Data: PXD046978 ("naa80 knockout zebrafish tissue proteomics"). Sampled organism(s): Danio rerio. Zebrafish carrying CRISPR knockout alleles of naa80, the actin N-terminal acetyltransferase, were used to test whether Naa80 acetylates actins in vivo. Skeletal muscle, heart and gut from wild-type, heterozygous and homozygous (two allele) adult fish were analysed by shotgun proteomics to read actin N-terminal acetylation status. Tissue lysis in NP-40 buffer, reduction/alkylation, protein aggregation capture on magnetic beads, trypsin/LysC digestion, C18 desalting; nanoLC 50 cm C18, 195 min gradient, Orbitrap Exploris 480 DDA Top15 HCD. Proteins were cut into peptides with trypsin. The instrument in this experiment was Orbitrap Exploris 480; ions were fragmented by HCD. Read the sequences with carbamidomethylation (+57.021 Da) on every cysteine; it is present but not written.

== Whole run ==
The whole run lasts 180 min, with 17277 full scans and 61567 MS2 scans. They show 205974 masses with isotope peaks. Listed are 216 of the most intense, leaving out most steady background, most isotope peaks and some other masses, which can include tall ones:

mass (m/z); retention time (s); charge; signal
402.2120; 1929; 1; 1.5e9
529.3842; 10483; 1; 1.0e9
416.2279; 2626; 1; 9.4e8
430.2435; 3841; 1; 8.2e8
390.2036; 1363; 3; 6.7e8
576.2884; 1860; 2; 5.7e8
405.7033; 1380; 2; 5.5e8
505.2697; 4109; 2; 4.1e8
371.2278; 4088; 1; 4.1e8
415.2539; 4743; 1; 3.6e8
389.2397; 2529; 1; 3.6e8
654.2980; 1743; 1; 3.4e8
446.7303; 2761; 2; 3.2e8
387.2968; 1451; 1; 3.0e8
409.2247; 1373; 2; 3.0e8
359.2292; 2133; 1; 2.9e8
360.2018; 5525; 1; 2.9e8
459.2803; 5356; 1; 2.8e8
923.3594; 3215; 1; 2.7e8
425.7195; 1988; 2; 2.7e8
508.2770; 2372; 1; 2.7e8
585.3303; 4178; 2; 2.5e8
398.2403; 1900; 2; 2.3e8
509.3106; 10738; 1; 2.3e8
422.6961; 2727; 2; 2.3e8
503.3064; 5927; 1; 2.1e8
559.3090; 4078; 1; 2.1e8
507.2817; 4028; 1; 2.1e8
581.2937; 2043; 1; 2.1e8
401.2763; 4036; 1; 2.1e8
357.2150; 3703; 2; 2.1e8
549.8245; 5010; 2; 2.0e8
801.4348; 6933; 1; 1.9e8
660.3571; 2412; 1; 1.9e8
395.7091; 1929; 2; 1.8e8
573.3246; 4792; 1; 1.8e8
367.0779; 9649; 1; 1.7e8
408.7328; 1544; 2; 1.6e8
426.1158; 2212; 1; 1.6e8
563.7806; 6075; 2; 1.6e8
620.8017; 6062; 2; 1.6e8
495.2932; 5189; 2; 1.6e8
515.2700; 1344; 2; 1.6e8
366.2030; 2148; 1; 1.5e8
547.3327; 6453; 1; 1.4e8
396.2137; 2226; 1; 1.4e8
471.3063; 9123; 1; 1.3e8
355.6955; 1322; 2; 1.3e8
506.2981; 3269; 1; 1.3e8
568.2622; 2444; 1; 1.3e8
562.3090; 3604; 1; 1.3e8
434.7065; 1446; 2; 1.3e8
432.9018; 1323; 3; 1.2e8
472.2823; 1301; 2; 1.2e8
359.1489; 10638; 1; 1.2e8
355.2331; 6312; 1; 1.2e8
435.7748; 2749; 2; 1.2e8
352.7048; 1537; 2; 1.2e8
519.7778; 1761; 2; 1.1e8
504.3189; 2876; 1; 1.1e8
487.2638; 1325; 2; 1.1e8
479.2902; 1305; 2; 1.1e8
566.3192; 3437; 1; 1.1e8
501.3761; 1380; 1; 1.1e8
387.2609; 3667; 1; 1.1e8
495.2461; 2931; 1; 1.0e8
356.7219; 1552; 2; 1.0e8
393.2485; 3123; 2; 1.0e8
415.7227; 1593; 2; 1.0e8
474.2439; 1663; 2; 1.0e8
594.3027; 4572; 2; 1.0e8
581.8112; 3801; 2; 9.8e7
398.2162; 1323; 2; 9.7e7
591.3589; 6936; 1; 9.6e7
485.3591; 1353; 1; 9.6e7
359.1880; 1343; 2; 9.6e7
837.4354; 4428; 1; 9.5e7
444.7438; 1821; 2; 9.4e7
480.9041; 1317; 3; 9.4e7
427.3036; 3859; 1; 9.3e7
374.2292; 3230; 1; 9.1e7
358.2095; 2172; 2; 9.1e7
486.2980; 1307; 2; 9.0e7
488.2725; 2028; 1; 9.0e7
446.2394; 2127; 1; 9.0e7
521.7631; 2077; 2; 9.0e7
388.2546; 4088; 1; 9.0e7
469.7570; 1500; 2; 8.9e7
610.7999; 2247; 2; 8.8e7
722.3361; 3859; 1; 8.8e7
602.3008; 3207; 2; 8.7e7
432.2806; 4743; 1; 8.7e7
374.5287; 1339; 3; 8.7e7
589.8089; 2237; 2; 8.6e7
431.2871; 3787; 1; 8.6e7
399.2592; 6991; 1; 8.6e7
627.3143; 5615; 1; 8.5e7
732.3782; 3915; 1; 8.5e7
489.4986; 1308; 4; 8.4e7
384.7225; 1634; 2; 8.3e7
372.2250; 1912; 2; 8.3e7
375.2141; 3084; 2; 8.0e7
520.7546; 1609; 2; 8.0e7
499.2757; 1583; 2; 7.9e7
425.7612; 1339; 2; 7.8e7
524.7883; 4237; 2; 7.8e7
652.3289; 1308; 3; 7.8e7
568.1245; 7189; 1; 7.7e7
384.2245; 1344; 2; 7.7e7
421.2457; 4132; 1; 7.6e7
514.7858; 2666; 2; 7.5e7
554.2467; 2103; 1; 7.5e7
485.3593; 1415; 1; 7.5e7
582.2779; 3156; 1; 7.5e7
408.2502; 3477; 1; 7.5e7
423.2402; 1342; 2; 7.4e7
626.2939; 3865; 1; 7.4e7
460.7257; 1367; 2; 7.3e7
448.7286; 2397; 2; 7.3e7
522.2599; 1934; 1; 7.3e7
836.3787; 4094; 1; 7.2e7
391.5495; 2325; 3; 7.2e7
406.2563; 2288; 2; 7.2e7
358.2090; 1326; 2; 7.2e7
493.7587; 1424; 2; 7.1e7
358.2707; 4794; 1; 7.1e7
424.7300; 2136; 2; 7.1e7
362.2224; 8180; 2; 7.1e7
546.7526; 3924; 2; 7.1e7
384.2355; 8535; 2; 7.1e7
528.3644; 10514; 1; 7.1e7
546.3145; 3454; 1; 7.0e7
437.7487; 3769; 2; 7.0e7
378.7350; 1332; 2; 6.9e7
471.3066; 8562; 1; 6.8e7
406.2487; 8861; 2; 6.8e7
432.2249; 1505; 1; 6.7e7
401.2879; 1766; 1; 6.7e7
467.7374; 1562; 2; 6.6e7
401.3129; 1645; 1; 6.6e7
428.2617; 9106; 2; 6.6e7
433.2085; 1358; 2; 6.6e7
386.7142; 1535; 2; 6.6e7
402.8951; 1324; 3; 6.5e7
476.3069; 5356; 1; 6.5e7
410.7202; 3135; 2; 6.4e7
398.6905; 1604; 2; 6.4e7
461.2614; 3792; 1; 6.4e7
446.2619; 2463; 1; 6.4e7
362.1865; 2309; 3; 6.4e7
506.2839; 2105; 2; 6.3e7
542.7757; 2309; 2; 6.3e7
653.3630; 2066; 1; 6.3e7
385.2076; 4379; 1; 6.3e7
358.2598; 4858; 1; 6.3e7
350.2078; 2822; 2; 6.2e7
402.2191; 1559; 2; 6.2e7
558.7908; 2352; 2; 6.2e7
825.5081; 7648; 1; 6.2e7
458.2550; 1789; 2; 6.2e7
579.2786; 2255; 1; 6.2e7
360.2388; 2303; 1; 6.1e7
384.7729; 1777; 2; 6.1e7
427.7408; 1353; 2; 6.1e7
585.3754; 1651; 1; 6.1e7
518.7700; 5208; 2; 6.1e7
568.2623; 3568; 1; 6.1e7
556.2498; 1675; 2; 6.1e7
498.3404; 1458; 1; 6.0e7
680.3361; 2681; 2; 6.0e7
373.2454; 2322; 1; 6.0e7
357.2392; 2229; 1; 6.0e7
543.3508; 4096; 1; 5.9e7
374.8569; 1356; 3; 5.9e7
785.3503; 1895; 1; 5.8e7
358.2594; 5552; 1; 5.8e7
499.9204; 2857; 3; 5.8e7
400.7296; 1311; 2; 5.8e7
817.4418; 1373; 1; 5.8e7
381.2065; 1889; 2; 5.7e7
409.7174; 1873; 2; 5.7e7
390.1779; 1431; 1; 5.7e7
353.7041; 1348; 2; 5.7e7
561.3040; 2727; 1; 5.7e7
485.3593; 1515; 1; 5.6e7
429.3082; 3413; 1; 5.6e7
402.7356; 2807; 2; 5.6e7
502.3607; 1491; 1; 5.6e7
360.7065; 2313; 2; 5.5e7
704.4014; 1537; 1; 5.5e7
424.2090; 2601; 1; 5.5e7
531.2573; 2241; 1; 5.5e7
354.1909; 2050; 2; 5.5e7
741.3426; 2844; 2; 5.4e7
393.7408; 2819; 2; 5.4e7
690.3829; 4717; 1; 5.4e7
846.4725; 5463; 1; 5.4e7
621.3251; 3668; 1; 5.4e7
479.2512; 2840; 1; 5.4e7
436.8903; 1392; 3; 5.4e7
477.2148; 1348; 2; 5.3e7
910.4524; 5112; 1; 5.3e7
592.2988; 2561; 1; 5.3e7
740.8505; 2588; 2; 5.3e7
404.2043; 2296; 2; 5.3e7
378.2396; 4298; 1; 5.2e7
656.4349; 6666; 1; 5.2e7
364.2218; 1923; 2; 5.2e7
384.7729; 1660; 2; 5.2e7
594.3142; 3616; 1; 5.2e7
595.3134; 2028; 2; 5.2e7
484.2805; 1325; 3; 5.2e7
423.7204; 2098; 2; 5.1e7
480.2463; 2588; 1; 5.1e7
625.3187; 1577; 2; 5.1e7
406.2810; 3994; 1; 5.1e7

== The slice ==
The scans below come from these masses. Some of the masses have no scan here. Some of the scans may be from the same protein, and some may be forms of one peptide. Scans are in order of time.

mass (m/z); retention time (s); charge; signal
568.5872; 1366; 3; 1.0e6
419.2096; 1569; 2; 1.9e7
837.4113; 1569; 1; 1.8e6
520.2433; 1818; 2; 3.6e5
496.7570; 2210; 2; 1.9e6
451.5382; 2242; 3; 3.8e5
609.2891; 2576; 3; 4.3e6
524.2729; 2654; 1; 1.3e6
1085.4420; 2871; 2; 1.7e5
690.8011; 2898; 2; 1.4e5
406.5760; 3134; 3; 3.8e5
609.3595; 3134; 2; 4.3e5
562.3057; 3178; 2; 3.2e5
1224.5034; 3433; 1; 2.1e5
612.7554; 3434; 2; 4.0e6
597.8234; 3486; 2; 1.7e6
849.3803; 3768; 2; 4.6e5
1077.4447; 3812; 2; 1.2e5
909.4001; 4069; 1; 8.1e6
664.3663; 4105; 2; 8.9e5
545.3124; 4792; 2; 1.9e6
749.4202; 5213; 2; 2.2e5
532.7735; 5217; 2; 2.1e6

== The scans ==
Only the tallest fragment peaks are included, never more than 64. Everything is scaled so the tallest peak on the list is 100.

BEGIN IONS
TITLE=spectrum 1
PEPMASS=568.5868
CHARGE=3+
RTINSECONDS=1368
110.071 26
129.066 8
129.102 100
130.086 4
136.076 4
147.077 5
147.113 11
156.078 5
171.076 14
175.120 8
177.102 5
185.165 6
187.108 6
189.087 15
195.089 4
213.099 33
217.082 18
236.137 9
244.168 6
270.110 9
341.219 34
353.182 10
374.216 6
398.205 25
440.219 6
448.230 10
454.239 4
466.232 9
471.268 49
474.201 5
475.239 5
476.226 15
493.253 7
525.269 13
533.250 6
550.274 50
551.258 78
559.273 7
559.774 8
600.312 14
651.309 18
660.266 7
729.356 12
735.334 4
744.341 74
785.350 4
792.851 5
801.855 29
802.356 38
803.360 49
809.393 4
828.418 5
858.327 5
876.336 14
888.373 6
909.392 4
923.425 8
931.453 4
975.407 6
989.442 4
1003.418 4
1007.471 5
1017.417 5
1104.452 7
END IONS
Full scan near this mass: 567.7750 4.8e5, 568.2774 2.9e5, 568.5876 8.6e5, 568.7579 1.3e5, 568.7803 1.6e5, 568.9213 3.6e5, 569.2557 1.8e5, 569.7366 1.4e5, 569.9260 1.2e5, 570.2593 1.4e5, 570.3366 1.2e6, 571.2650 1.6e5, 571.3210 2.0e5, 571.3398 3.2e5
Suggested sequence: TDGESRDDVEEPAQR
Confidence: firm, 99%
From: Collagen alpha-6(VI) chain isoform X1 (LOC100535278, A0AC58H351)
Peak annotations: y1 175.120 | a2 189.087 | b2 217.082 | y4^2+ 236.137 | y3 374.216 | y4-NH3 454.239 | y4 471.268 | y5 600.312 | y11^2+ 651.309 | y6 729.356 | y13-H2O^2+ 735.334 | y13^2+ 744.341 | y14-H2O^2+ 792.851 | y14^2+ 801.855 | y14^2+ isotope 802.356 | y7 828.418 | b8-H2O 858.327 | b8 876.336 | b9 975.407 | b10 1104.452

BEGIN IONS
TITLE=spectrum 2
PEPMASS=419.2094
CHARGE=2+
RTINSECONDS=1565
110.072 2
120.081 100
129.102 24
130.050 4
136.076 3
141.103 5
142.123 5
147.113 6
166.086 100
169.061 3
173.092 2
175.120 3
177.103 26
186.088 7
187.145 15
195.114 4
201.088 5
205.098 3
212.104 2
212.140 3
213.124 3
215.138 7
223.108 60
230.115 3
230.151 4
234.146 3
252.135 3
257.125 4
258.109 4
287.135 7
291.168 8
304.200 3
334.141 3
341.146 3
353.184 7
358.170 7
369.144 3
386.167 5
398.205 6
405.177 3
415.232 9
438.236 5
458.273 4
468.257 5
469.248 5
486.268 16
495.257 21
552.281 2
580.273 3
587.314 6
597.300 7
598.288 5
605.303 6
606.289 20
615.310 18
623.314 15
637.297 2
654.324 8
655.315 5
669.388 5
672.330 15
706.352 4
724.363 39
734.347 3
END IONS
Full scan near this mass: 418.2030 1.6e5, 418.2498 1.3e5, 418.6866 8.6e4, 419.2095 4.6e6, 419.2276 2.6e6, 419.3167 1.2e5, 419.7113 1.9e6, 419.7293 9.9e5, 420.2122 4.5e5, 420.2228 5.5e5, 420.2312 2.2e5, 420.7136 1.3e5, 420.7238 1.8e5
Suggested sequence: KTGQAEGF
Confidence: firm, 99%
From: Cytochrome c (cyc, Q6IQM2)
Peak annotations: imm F 120.081 | y1 166.086 | int. AE-CO 173.092 | int. GQ 186.088 | int. AE 201.088 | y2-H2O 205.098 | b2-H2O 212.140 | b2-NH3 213.124 | y2 223.108 | b2 230.151 | int. GQA 257.125 | int. AEG 258.109 | int. TGQ 287.135 | y3-H2O 334.141 | int. TGQA 358.170 | int. GQAE 386.167 | b4-NH3 398.205 | y4-H2O 405.177 | b4 415.232 | a5 458.273 | b5-H2O 468.257 | b5 486.268 | a6 587.314 | b6-H2O 597.300 | b6-NH3 598.288 | b6 615.310 | b7-H2O 654.324 | b7 672.330

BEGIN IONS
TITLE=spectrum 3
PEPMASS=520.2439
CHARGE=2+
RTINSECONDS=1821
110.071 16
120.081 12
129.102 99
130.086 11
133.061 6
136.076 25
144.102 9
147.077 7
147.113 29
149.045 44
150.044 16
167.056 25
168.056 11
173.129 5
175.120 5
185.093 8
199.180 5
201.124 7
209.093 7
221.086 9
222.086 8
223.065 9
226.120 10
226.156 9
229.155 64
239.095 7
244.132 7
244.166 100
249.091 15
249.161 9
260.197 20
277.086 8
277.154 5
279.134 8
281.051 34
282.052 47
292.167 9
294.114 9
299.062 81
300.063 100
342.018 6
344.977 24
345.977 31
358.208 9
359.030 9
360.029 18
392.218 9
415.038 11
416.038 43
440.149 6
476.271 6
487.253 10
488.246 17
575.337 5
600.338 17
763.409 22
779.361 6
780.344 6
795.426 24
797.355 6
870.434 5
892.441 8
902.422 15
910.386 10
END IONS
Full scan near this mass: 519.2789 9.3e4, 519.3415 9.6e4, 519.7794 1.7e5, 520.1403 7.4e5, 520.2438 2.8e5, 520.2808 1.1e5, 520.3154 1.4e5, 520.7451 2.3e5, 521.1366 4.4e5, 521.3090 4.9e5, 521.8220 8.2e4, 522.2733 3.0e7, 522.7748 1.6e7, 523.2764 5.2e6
Suggested sequence: M(ox)EYLENPK
Confidence: firm, 99%
From: Cytochrome c (cyc, Q6IQM2)
Peak annotations: y1-H2O 129.102 | y1-NH3 130.086 | imm Y 136.076 | y1 147.113 | y2-H2O 226.156 | y4^2+ 244.132 | y2 244.166 | a2 249.091 | b2 277.086 | y3 358.208 | b3 440.149 | y4 487.253 | precursor-CH4SO^2+ 488.246 | y5 600.338 | y6 763.409 | y7 892.441

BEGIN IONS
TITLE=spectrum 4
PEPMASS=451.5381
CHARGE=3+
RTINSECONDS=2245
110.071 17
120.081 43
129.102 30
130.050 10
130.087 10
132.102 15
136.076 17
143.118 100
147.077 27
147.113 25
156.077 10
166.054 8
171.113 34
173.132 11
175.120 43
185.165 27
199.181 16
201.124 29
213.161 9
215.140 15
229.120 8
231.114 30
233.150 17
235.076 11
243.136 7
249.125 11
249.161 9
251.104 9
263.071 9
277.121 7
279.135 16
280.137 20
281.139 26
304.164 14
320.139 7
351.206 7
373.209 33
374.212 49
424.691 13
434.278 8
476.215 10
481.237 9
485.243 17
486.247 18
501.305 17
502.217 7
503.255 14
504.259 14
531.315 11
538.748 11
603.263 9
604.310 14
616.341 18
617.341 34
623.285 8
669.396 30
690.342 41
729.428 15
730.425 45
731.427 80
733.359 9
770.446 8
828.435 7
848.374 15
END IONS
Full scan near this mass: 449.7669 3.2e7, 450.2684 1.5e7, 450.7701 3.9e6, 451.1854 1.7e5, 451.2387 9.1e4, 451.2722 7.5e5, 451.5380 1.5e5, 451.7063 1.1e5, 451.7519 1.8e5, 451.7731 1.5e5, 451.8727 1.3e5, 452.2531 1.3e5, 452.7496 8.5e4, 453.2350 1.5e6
Suggested sequence: EFDLDEDEGRK
Confidence: good, 90%
From: Eukaryotic translation initiation factor 2 subunit 2 (eif2s2, Q6NY78)
Peak annotations: imm F 120.081 | y1-H2O 129.102 | y1-NH3 130.087 | y1 147.113 | a2 249.125 | b2 277.121 | y7^2+ 424.691 | y8^2+ 481.237 | y9^2+ 538.748 | y5 604.310 | y6 733.359 | y7 848.374

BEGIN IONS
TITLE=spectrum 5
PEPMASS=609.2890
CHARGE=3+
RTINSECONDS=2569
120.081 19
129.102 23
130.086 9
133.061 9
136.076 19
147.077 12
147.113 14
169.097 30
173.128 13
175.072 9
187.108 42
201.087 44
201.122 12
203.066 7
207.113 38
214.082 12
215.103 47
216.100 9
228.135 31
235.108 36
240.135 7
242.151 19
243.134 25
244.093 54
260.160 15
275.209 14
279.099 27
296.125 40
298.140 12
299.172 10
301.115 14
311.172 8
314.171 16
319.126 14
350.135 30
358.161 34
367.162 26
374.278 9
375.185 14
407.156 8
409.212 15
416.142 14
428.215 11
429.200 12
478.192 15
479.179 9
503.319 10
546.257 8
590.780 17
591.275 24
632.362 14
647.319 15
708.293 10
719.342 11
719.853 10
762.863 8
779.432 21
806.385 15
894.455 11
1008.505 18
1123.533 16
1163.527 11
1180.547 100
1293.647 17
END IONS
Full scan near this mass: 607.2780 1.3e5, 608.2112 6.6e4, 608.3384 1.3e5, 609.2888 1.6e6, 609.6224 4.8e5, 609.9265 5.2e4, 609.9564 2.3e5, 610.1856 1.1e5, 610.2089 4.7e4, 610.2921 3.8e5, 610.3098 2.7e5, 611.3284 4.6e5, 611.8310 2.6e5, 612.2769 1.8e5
Suggested sequence: VDSSGSIGDNDFEEVKK
Confidence: firm, 99%
From: Collagen alpha-6(VI) chain isoform X1 (LOC100535278, A0AC58H351)
Peak annotations: imm F 120.081 | y1-H2O 129.102 | y1-NH3 130.086 | y1 147.113 | a2 187.108 | b2 215.103 | y2 275.209 | int. SSGS 319.126 | int. EEV 358.161 | y3 374.278 | y4 503.319 | y10^2+ 590.780 | y5 632.362 | y11^2+ 647.319 | y13^2+ 719.342 | y14^2+ 762.863 | y6 779.432 | y15^2+ 806.385 | y7 894.455 | y8 1008.505 | y9 1123.533 | y10-NH3 1163.527 | y10 1180.547 | y11 1293.647

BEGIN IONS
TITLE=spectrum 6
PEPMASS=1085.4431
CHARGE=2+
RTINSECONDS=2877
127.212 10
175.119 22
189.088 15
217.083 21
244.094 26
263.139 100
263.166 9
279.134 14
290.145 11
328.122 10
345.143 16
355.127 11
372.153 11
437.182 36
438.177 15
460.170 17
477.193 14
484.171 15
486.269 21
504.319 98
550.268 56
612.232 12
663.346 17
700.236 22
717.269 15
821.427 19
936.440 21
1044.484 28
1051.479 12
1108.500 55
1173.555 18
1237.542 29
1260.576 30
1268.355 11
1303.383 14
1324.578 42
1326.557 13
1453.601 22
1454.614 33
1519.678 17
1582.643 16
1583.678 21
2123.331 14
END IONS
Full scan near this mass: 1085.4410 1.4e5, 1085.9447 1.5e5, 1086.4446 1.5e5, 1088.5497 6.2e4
Suggested sequence: SEQDQEESEGDDSAIIM(ox)DR
Confidence: firm, 99%
From: Eukaryotic translation initiation factor 3 subunit C (eif3c, Q6PFQ2)
Peak annotations: y1 175.119 | a2 189.088 | b2 217.083 | int. QD 244.094 | y2 290.145 | b3 345.143 | int. QDQ 372.153 | y3 437.182 | b4 460.170 | y4-CH4SO 486.269 | y4 550.268 | y5 663.346 | b6-NH3 700.236 | b6 717.269 | y7 821.427 | y8 936.440 | y9 1051.479 | y10 1108.500 | y11 1237.542 | y12-CH4SO 1260.576 | y12 1324.578 | y13 1453.601 | y13 isotope 1454.614 | y14 1582.643

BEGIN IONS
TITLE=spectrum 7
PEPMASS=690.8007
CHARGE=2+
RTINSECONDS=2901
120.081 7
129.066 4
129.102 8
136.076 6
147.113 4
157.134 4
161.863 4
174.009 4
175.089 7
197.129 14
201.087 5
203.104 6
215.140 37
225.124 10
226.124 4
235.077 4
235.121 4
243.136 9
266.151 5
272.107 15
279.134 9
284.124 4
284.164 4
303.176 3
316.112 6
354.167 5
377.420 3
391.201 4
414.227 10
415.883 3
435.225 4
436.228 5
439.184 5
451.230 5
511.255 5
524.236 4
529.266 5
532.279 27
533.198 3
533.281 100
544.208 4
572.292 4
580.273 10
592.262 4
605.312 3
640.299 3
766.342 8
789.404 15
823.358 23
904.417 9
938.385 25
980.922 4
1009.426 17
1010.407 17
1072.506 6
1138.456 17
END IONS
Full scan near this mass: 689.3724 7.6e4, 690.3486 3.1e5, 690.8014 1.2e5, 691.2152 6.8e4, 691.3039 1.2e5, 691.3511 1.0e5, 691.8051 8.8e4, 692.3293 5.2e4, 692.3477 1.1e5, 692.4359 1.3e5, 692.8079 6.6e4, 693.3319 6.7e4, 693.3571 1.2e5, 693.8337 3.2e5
Suggested sequence: EIEADGGEEREF
Confidence: firm, 99%
From: Eukaryotic translation initiation factor 2 subunit 2 (eif2s2, Q6NY78)
Peak annotations: imm F 120.081 | a2 215.140 | b2-H2O 225.124 | b2 243.136 | int. EAD 316.112 | b3-H2O 354.167 | y3 451.230 | y4 580.273 | y6 766.342 | y7 823.358 | y8 938.385 | y9 1009.426 | y10 1138.456

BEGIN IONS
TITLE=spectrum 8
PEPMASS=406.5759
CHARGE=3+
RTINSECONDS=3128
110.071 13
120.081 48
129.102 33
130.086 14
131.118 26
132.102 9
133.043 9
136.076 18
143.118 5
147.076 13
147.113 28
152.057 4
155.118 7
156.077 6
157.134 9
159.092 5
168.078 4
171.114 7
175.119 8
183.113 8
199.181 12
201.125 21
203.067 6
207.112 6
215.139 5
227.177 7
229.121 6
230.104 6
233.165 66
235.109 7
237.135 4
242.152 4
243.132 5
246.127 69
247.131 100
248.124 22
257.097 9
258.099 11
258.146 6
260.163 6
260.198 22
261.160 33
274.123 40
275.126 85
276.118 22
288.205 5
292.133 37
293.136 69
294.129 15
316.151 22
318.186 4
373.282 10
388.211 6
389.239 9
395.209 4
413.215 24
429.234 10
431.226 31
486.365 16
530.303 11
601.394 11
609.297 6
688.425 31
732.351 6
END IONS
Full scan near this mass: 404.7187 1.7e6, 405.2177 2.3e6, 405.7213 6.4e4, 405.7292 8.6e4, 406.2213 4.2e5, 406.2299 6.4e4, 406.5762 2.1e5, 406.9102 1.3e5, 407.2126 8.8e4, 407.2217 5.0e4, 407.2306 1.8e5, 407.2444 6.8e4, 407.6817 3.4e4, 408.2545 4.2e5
Suggested sequence: KSGASVSDLILK
Confidence: firm, 99%
From: Histone H1/H5 family protein (si:ch211-103n10.5, A0AB13A3U5)
Peak annotations: y1-H2O 129.102 | y1-NH3 130.086 | y1 147.113 | b5-H2O^2+ 207.112 | y2 260.198 | y3 373.282 | b5-H2O 413.215 | b5 431.226 | y4 486.365 | y5 601.394 | y6 688.425 | b8 732.351

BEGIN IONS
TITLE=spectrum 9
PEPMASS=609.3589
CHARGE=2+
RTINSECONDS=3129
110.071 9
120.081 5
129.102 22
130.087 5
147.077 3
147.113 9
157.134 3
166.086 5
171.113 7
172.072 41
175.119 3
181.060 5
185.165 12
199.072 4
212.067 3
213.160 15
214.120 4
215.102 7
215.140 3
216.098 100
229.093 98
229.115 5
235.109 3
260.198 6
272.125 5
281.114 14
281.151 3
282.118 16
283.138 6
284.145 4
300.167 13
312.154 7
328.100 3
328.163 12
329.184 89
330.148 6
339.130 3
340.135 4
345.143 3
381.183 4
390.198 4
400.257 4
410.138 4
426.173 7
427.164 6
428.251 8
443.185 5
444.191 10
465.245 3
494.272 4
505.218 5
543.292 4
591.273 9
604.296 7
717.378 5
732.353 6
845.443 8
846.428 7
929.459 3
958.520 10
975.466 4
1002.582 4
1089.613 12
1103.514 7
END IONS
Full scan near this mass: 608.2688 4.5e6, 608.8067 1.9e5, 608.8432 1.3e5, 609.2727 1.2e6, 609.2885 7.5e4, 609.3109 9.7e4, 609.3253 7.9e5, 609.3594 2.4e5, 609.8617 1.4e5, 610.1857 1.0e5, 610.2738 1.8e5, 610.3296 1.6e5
Suggested sequence: no confident match

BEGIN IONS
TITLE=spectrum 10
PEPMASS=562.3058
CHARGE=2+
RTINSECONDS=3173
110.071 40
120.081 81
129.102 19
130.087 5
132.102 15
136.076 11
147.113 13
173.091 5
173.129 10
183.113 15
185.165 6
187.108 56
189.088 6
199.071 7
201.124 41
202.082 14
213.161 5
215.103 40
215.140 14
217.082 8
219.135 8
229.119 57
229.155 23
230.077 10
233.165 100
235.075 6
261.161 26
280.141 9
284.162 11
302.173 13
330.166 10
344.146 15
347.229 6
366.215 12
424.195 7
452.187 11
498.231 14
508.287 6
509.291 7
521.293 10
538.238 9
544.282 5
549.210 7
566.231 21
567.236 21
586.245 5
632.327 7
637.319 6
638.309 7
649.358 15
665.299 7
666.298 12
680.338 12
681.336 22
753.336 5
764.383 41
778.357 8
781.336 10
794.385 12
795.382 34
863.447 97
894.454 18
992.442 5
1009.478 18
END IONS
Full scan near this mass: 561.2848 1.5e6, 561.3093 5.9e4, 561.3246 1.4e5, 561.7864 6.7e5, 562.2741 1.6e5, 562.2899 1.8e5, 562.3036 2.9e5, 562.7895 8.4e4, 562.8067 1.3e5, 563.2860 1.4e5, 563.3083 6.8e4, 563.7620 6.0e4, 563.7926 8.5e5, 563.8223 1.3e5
Suggested sequence: FIVDQSSSIK
Confidence: firm, 99%
From: Collagen alpha-6(VI) chain isoform X1 (LOC100535278, A0AC58H351)
Peak annotations: imm F 120.081 | y1-H2O 129.102 | y1-NH3 130.087 | y1 147.113 | a2 233.165 | b2 261.161 | y3 347.229 | y5 521.293 | y6-NH3 632.327 | y6 649.358 | y7 764.383 | y8 863.447

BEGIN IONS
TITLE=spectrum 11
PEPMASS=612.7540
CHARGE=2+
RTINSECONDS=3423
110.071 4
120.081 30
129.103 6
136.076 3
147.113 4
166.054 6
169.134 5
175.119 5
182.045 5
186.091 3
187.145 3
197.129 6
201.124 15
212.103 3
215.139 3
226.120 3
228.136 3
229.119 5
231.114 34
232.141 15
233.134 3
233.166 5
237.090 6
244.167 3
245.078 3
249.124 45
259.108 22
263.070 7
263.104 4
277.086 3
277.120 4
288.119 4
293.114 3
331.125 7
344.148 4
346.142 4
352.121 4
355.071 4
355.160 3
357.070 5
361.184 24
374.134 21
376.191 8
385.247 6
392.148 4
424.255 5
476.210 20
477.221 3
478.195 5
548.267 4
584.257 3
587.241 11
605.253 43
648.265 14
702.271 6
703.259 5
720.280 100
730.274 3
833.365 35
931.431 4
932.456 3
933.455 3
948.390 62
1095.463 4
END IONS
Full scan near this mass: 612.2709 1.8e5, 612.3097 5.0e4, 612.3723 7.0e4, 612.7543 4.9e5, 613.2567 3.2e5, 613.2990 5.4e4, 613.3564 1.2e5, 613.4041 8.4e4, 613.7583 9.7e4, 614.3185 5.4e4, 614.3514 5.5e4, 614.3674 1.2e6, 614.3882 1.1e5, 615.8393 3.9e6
Compared with scan 4, the neutral mass is about 128.10 Da lighter. Shared peaks include scan 4's b2. Shifted by that mass: scan 4's y5 to 476.210 (y4 here), y6 to 605.253 (y5 here), y7 to 720.280 (y6 here).
Suggested sequence: EFDLDEDEGR
Confidence: firm, 99%
From: Eukaryotic translation initiation factor 2 subunit 2 (eif2s2, Q6NY78)
Peak annotations: imm F 120.081 | y1 175.119 | int. DL-CO 201.124 | int. DL 229.119 | y2 232.141 | int. DE 245.078 | a2 249.124 | b2-H2O 259.108 | int. FD 263.104 | b2 277.120 | int. DLD 344.148 | y3 361.184 | b3-H2O 374.134 | b3 392.148 | y4 476.210 | y5-H2O 587.241 | y5 605.253 | y6-H2O 702.271 | y6-NH3 703.259 | y6 720.280 | y7 833.365 | y8 948.390 | y9 1095.463

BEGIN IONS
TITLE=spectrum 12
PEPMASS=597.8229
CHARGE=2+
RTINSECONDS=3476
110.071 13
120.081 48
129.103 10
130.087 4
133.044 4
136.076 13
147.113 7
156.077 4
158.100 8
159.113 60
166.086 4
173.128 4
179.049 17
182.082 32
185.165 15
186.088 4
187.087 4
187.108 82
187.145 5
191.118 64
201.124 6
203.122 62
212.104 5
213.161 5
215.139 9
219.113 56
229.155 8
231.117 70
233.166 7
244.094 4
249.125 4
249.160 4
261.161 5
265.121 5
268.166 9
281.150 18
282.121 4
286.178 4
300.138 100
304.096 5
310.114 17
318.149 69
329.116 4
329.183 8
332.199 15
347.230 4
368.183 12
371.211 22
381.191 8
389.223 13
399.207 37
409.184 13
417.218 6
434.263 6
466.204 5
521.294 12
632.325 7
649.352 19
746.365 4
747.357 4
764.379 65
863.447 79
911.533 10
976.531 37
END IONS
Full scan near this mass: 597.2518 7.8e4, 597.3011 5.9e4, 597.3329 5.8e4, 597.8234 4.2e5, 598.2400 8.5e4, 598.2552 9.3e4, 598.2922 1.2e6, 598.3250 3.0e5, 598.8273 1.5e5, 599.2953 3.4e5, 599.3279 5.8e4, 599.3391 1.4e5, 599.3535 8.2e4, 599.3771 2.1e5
Compared with scan 10, this peptide measures about 71.03 Da heavier. The peaks in common include scan 10's y1, y3, y5, y6, y7 and y8. Moved by the same mass: scan 10's b2 to 332.199 (b3 here).
Suggested sequence: AFIVDQSSSIK
Confidence: firm, 99%
From: Collagen alpha-6(VI) chain isoform X1 (LOC100535278, A0AC58H351)
Peak annotations: imm F 120.081 | y1-H2O 129.103 | y1-NH3 130.087 | y1 147.113 | a2 191.118 | b2 219.113 | b3 332.199 | y3 347.230 | y4 434.263 | y5 521.294 | y6-NH3 632.325 | y6 649.352 | y7-H2O 746.365 | y7-NH3 747.357 | y7 764.379 | y8 863.447 | y9 976.531

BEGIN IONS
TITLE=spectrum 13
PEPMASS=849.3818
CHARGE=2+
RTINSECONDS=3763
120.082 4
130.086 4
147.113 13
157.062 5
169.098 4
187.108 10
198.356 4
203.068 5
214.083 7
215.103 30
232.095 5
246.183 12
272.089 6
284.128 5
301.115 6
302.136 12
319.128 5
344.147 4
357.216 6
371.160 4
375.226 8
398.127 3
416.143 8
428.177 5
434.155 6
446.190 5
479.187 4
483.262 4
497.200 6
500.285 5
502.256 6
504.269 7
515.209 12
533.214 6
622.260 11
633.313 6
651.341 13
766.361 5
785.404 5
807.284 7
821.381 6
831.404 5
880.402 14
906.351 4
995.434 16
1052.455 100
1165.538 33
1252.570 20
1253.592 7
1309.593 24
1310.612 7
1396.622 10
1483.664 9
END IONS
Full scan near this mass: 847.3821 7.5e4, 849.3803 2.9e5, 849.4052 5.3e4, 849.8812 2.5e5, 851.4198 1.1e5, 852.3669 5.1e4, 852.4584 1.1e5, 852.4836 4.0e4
Relative to scan 5, this peptide measures about 128.10 Da lighter. The peaks in common include that scan's b2 and y1. Moved by the same mass: that scan's y3 to 246.183 (y2 here), y4 to 375.226 (y3 here), y5 to 504.269 (y4 here), y6 to 651.341 (y5 here), y7 to 766.361 (y6 here).
Suggested sequence: VDSSGSIGDNDFEEVK
Confidence: firm, 99%
From: Collagen alpha-6(VI) chain isoform X1 (LOC100535278, A0AC58H351)
Peak annotations: imm F 120.082 | y1-NH3 130.086 | y1 147.113 | a2 187.108 | int. DS 203.068 | int. SSG-H2O 214.083 | b2 215.103 | int. SSG 232.095 | y2 246.183 | b3-H2O 284.128 | b3 302.136 | int. SSGS 319.128 | y3-H2O 357.216 | b4-H2O 371.160 | y3 375.226 | b5-H2O 428.177 | b5 446.190 | y4 504.269 | b6-H2O 515.209 | b6 533.214 | y5 651.341 | y6 766.361 | y7 880.402 | y8 995.434 | y9 1052.455 | y10 1165.538 | y11 1252.570 | y12 1309.593 | y13 1396.622 | y14 1483.664

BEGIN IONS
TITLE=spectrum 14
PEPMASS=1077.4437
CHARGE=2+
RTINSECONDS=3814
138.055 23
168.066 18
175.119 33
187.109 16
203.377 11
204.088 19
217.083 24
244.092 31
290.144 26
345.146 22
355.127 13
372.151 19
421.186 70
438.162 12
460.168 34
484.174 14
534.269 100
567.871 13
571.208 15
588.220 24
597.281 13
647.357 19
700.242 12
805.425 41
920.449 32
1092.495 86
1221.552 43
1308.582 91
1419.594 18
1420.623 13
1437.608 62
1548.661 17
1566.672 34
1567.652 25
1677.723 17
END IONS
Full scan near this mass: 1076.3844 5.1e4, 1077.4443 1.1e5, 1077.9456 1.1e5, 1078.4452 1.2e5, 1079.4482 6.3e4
Against scan 6, the neutral mass is about 16.00 Da lighter. Recurring here: that scan's b2, b3, b4, y1 and y2. Shifted by that mass: scan 6's y3 to 421.186, y4 to 534.269, y5 to 647.357, y7 to 805.425, y8 to 920.449.
Suggested sequence: SEQDQEESEGDDSAIIMDR
Confidence: firm, 99%
From: Eukaryotic translation initiation factor 3 subunit C (eif3c, Q6PFQ2)
Peak annotations: y1 175.119 | b2 217.083 | int. QD 244.092 | y2 290.144 | b3 345.146 | int. QDQ 372.151 | y3 421.186 | b4 460.168 | y4 534.269 | b5-NH3 571.208 | b5 588.220 | y5 647.357 | b6-NH3 700.242 | y7 805.425 | y8 920.449 | y10 1092.495 | y11 1221.552 | y12 1308.582 | y13-H2O 1419.594 | y13 1437.608 | y14-H2O 1548.661 | y14 1566.672 | y15-NH3 1677.723

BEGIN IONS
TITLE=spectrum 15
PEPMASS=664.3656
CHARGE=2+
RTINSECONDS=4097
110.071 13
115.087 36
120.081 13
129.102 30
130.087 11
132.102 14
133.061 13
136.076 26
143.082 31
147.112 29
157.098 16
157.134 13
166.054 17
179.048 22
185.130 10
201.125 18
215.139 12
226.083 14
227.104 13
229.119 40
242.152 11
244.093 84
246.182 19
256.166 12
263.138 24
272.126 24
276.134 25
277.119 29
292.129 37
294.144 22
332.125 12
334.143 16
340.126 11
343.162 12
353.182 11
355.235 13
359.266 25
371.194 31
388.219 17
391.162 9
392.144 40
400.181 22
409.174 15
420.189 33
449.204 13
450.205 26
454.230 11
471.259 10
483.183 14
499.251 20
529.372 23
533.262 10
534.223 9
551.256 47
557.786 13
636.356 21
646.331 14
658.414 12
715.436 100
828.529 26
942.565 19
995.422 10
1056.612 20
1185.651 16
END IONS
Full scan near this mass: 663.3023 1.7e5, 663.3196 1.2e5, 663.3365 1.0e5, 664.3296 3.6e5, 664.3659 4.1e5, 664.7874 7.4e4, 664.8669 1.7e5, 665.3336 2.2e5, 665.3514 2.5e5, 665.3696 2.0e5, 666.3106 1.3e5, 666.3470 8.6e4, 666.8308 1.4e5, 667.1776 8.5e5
Suggested sequence: AAENNLGEGILVK
Confidence: firm, 99%
From: Eukaryotic translation initiation factor 3 subunit C (eif3c, Q6PFQ2)
Peak annotations: a2 115.087 | y1-H2O 129.102 | y1-NH3 130.087 | b2 143.082 | y1 147.112 | int. GEG-H2O 226.083 | int. GEG 244.093 | y2 246.182 | b3 272.126 | y3 359.266 | b5-NH3 483.183 | y5 529.372 | y6 658.414 | y7 715.436 | y8 828.529 | y9 942.565 | y10 1056.612 | y11 1185.651

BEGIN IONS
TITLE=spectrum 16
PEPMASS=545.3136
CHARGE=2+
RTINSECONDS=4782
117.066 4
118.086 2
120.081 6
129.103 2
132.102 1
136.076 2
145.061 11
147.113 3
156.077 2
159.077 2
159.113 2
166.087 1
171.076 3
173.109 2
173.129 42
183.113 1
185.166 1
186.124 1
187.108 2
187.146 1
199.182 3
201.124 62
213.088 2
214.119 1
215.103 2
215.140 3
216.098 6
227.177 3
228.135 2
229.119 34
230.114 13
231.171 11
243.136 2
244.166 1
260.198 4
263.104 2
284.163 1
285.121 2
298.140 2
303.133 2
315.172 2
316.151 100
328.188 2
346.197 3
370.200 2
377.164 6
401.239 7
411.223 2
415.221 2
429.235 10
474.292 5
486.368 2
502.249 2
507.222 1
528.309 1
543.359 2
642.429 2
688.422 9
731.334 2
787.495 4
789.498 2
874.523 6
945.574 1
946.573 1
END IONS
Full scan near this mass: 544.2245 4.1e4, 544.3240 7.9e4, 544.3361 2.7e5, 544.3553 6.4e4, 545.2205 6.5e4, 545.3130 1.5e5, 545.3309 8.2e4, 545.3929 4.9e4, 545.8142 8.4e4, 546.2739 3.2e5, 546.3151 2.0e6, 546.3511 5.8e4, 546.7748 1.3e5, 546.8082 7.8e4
Relative to scan 8, the neutral mass is about 128.09 Da lighter. Shared peaks include that scan's y1, y2, y4 and y6. Moved by the same mass: that scan's b5 to 303.133 (b4 here).
Suggested sequence: SGASVSDLILK
Confidence: good, 90%
From: Histone H1/H5 family protein (si:ch211-103n10.5, A0AB13A3U5)
Peak annotations: a2 117.066 | y1-H2O 129.103 | b2 145.061 | y1 147.113 | b3 216.098 | y2 260.198 | b4-H2O 285.121 | b4 303.133 | y4 486.368 | y6 688.422 | y7 787.495 | y8 874.523 | y9 945.574 | y9 isotope 946.573

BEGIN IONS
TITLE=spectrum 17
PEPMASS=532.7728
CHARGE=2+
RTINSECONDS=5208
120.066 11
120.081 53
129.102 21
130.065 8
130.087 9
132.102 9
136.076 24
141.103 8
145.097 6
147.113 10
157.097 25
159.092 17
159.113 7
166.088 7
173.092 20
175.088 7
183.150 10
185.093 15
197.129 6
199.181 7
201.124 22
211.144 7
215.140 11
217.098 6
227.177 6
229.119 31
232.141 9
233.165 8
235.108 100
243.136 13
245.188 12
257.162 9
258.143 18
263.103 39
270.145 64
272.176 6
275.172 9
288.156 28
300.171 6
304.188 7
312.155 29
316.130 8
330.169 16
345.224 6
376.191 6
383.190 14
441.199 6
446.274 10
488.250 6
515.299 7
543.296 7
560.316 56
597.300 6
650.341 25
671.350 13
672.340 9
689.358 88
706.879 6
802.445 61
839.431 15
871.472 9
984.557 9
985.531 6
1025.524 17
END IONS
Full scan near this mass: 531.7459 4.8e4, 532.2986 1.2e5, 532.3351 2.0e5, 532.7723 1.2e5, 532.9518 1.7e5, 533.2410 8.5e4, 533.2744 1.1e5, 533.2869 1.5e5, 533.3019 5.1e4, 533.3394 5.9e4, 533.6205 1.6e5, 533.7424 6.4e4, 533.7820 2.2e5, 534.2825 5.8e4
Suggested sequence: DFLENTIGR
Confidence: firm, 99%
From: Collagen alpha-6(VI) chain isoform X1 (LOC100535278, A0AC58H351)
Peak annotations: imm F 120.081 | int. TI-H2O 197.129 | int. TI 215.140 | y2 232.141 | a2 235.108 | int. LE 243.136 | b2 263.103 | y3 345.224 | b3 376.191 | y4 446.274 | y5-NH3 543.296 | y5 560.316 | y6-H2O 671.350 | y6 689.358 | y7 802.445

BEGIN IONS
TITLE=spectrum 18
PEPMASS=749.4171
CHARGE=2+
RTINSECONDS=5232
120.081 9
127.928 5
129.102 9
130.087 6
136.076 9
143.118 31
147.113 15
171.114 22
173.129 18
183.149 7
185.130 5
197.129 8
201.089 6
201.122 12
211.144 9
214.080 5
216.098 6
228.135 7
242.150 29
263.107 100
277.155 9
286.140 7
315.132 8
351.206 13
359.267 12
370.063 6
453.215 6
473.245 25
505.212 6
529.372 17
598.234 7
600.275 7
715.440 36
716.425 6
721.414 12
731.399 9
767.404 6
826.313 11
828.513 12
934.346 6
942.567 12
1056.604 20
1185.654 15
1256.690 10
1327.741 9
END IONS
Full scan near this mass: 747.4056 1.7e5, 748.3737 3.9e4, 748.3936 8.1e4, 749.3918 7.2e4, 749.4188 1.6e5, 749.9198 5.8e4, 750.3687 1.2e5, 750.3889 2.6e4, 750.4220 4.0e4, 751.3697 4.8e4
Against scan 15, the neutral mass is about 170.10 Da heavier. The peaks in common include scan 15's y1, y3, y5, y7, y8, y9, y10 and y11.
Suggested sequence: GIAAENNLGEGILVK
Confidence: firm, 99%
From: Eukaryotic translation initiation factor 3 subunit C (eif3c, Q6PFQ2)
Peak annotations: y1-H2O 129.102 | y1-NH3 130.087 | a2 143.118 | y1 147.113 | b2 171.114 | int. IA 185.130 | int. AE 201.089 | int. NL 228.135 | b3 242.150 | int. AEN 315.132 | y3 359.267 | y5 529.372 | y7 715.440 | y8 828.513 | y9 942.567 | y10 1056.604 | y11 1185.654 | y12 1256.690 | y13 1327.741

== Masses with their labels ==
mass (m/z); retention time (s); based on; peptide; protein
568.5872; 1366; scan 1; TDGESRDDVEEPAQR; Collagen alpha-6(VI) chain isoform X1 (A0AC58H351)
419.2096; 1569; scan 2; KTGQAEGF; cyc
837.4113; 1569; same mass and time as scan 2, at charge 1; KTGQAEGF; cyc
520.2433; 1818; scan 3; M(ox)EYLENPK; cyc
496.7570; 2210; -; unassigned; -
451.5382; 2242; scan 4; EFDLDEDEGRK; eif2s2
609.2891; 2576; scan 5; VDSSGSIGDNDFEEVKK; Collagen alpha-6(VI) chain isoform X1 (A0AC58H351)
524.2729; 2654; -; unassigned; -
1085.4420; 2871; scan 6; SEQDQEESEGDDSAIIM(ox)DR; eif3c
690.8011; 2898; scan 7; EIEADGGEEREF; eif2s2
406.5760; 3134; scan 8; KSGASVSDLILK; si:ch211-103n10.5
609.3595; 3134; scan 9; unassigned; -
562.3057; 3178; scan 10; FIVDQSSSIK; Collagen alpha-6(VI) chain isoform X1 (A0AC58H351)
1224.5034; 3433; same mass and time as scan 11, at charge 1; EFDLDEDEGR; eif2s2
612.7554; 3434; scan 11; EFDLDEDEGR; eif2s2
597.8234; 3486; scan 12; AFIVDQSSSIK; Collagen alpha-6(VI) chain isoform X1 (A0AC58H351)
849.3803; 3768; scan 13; VDSSGSIGDNDFEEVK; Collagen alpha-6(VI) chain isoform X1 (A0AC58H351)
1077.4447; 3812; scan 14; SEQDQEESEGDDSAIIMDR; eif3c
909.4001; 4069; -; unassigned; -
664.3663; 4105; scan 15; AAENNLGEGILVK; eif3c
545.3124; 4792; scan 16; SGASVSDLILK; si:ch211-103n10.5
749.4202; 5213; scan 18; GIAAENNLGEGILVK; eif3c
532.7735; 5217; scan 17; DFLENTIGR; Collagen alpha-6(VI) chain isoform X1 (A0AC58H351)

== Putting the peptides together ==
- Scans 1, 5, 10, 12, 13 and 17: 6 peptides of Collagen alpha-6(VI) chain isoform X1 (LOC100535278, A0AC58H351). These scans cover residues 244-260, 345-359, 622-632 and 641-649 of its 2774 residues.
- Scans 2 and 3: 2 peptides of Cytochrome c (cyc, Q6IQM2). These scans cover residues 40-47 and 66-73 of its 104 residues.
- Scans 4, 7 and 11: 3 peptides of Eukaryotic translation initiation factor 2 subunit 2 (eif2s2, Q6NY78). These scans cover residues 43-63 of its 327 residues.
- Scans 6, 14, 15 and 18: 3 peptides of Eukaryotic translation initiation factor 3 subunit C (eif3c, Q6PFQ2). These scans cover residues 359-373 and 531-549 of its 926 residues.
- Scans 8 and 16: 2 peptides of Histone H1/H5 family protein (si:ch211-103n10.5, A0AB13A3U5). These scans cover residues 24-35 of its 176 residues.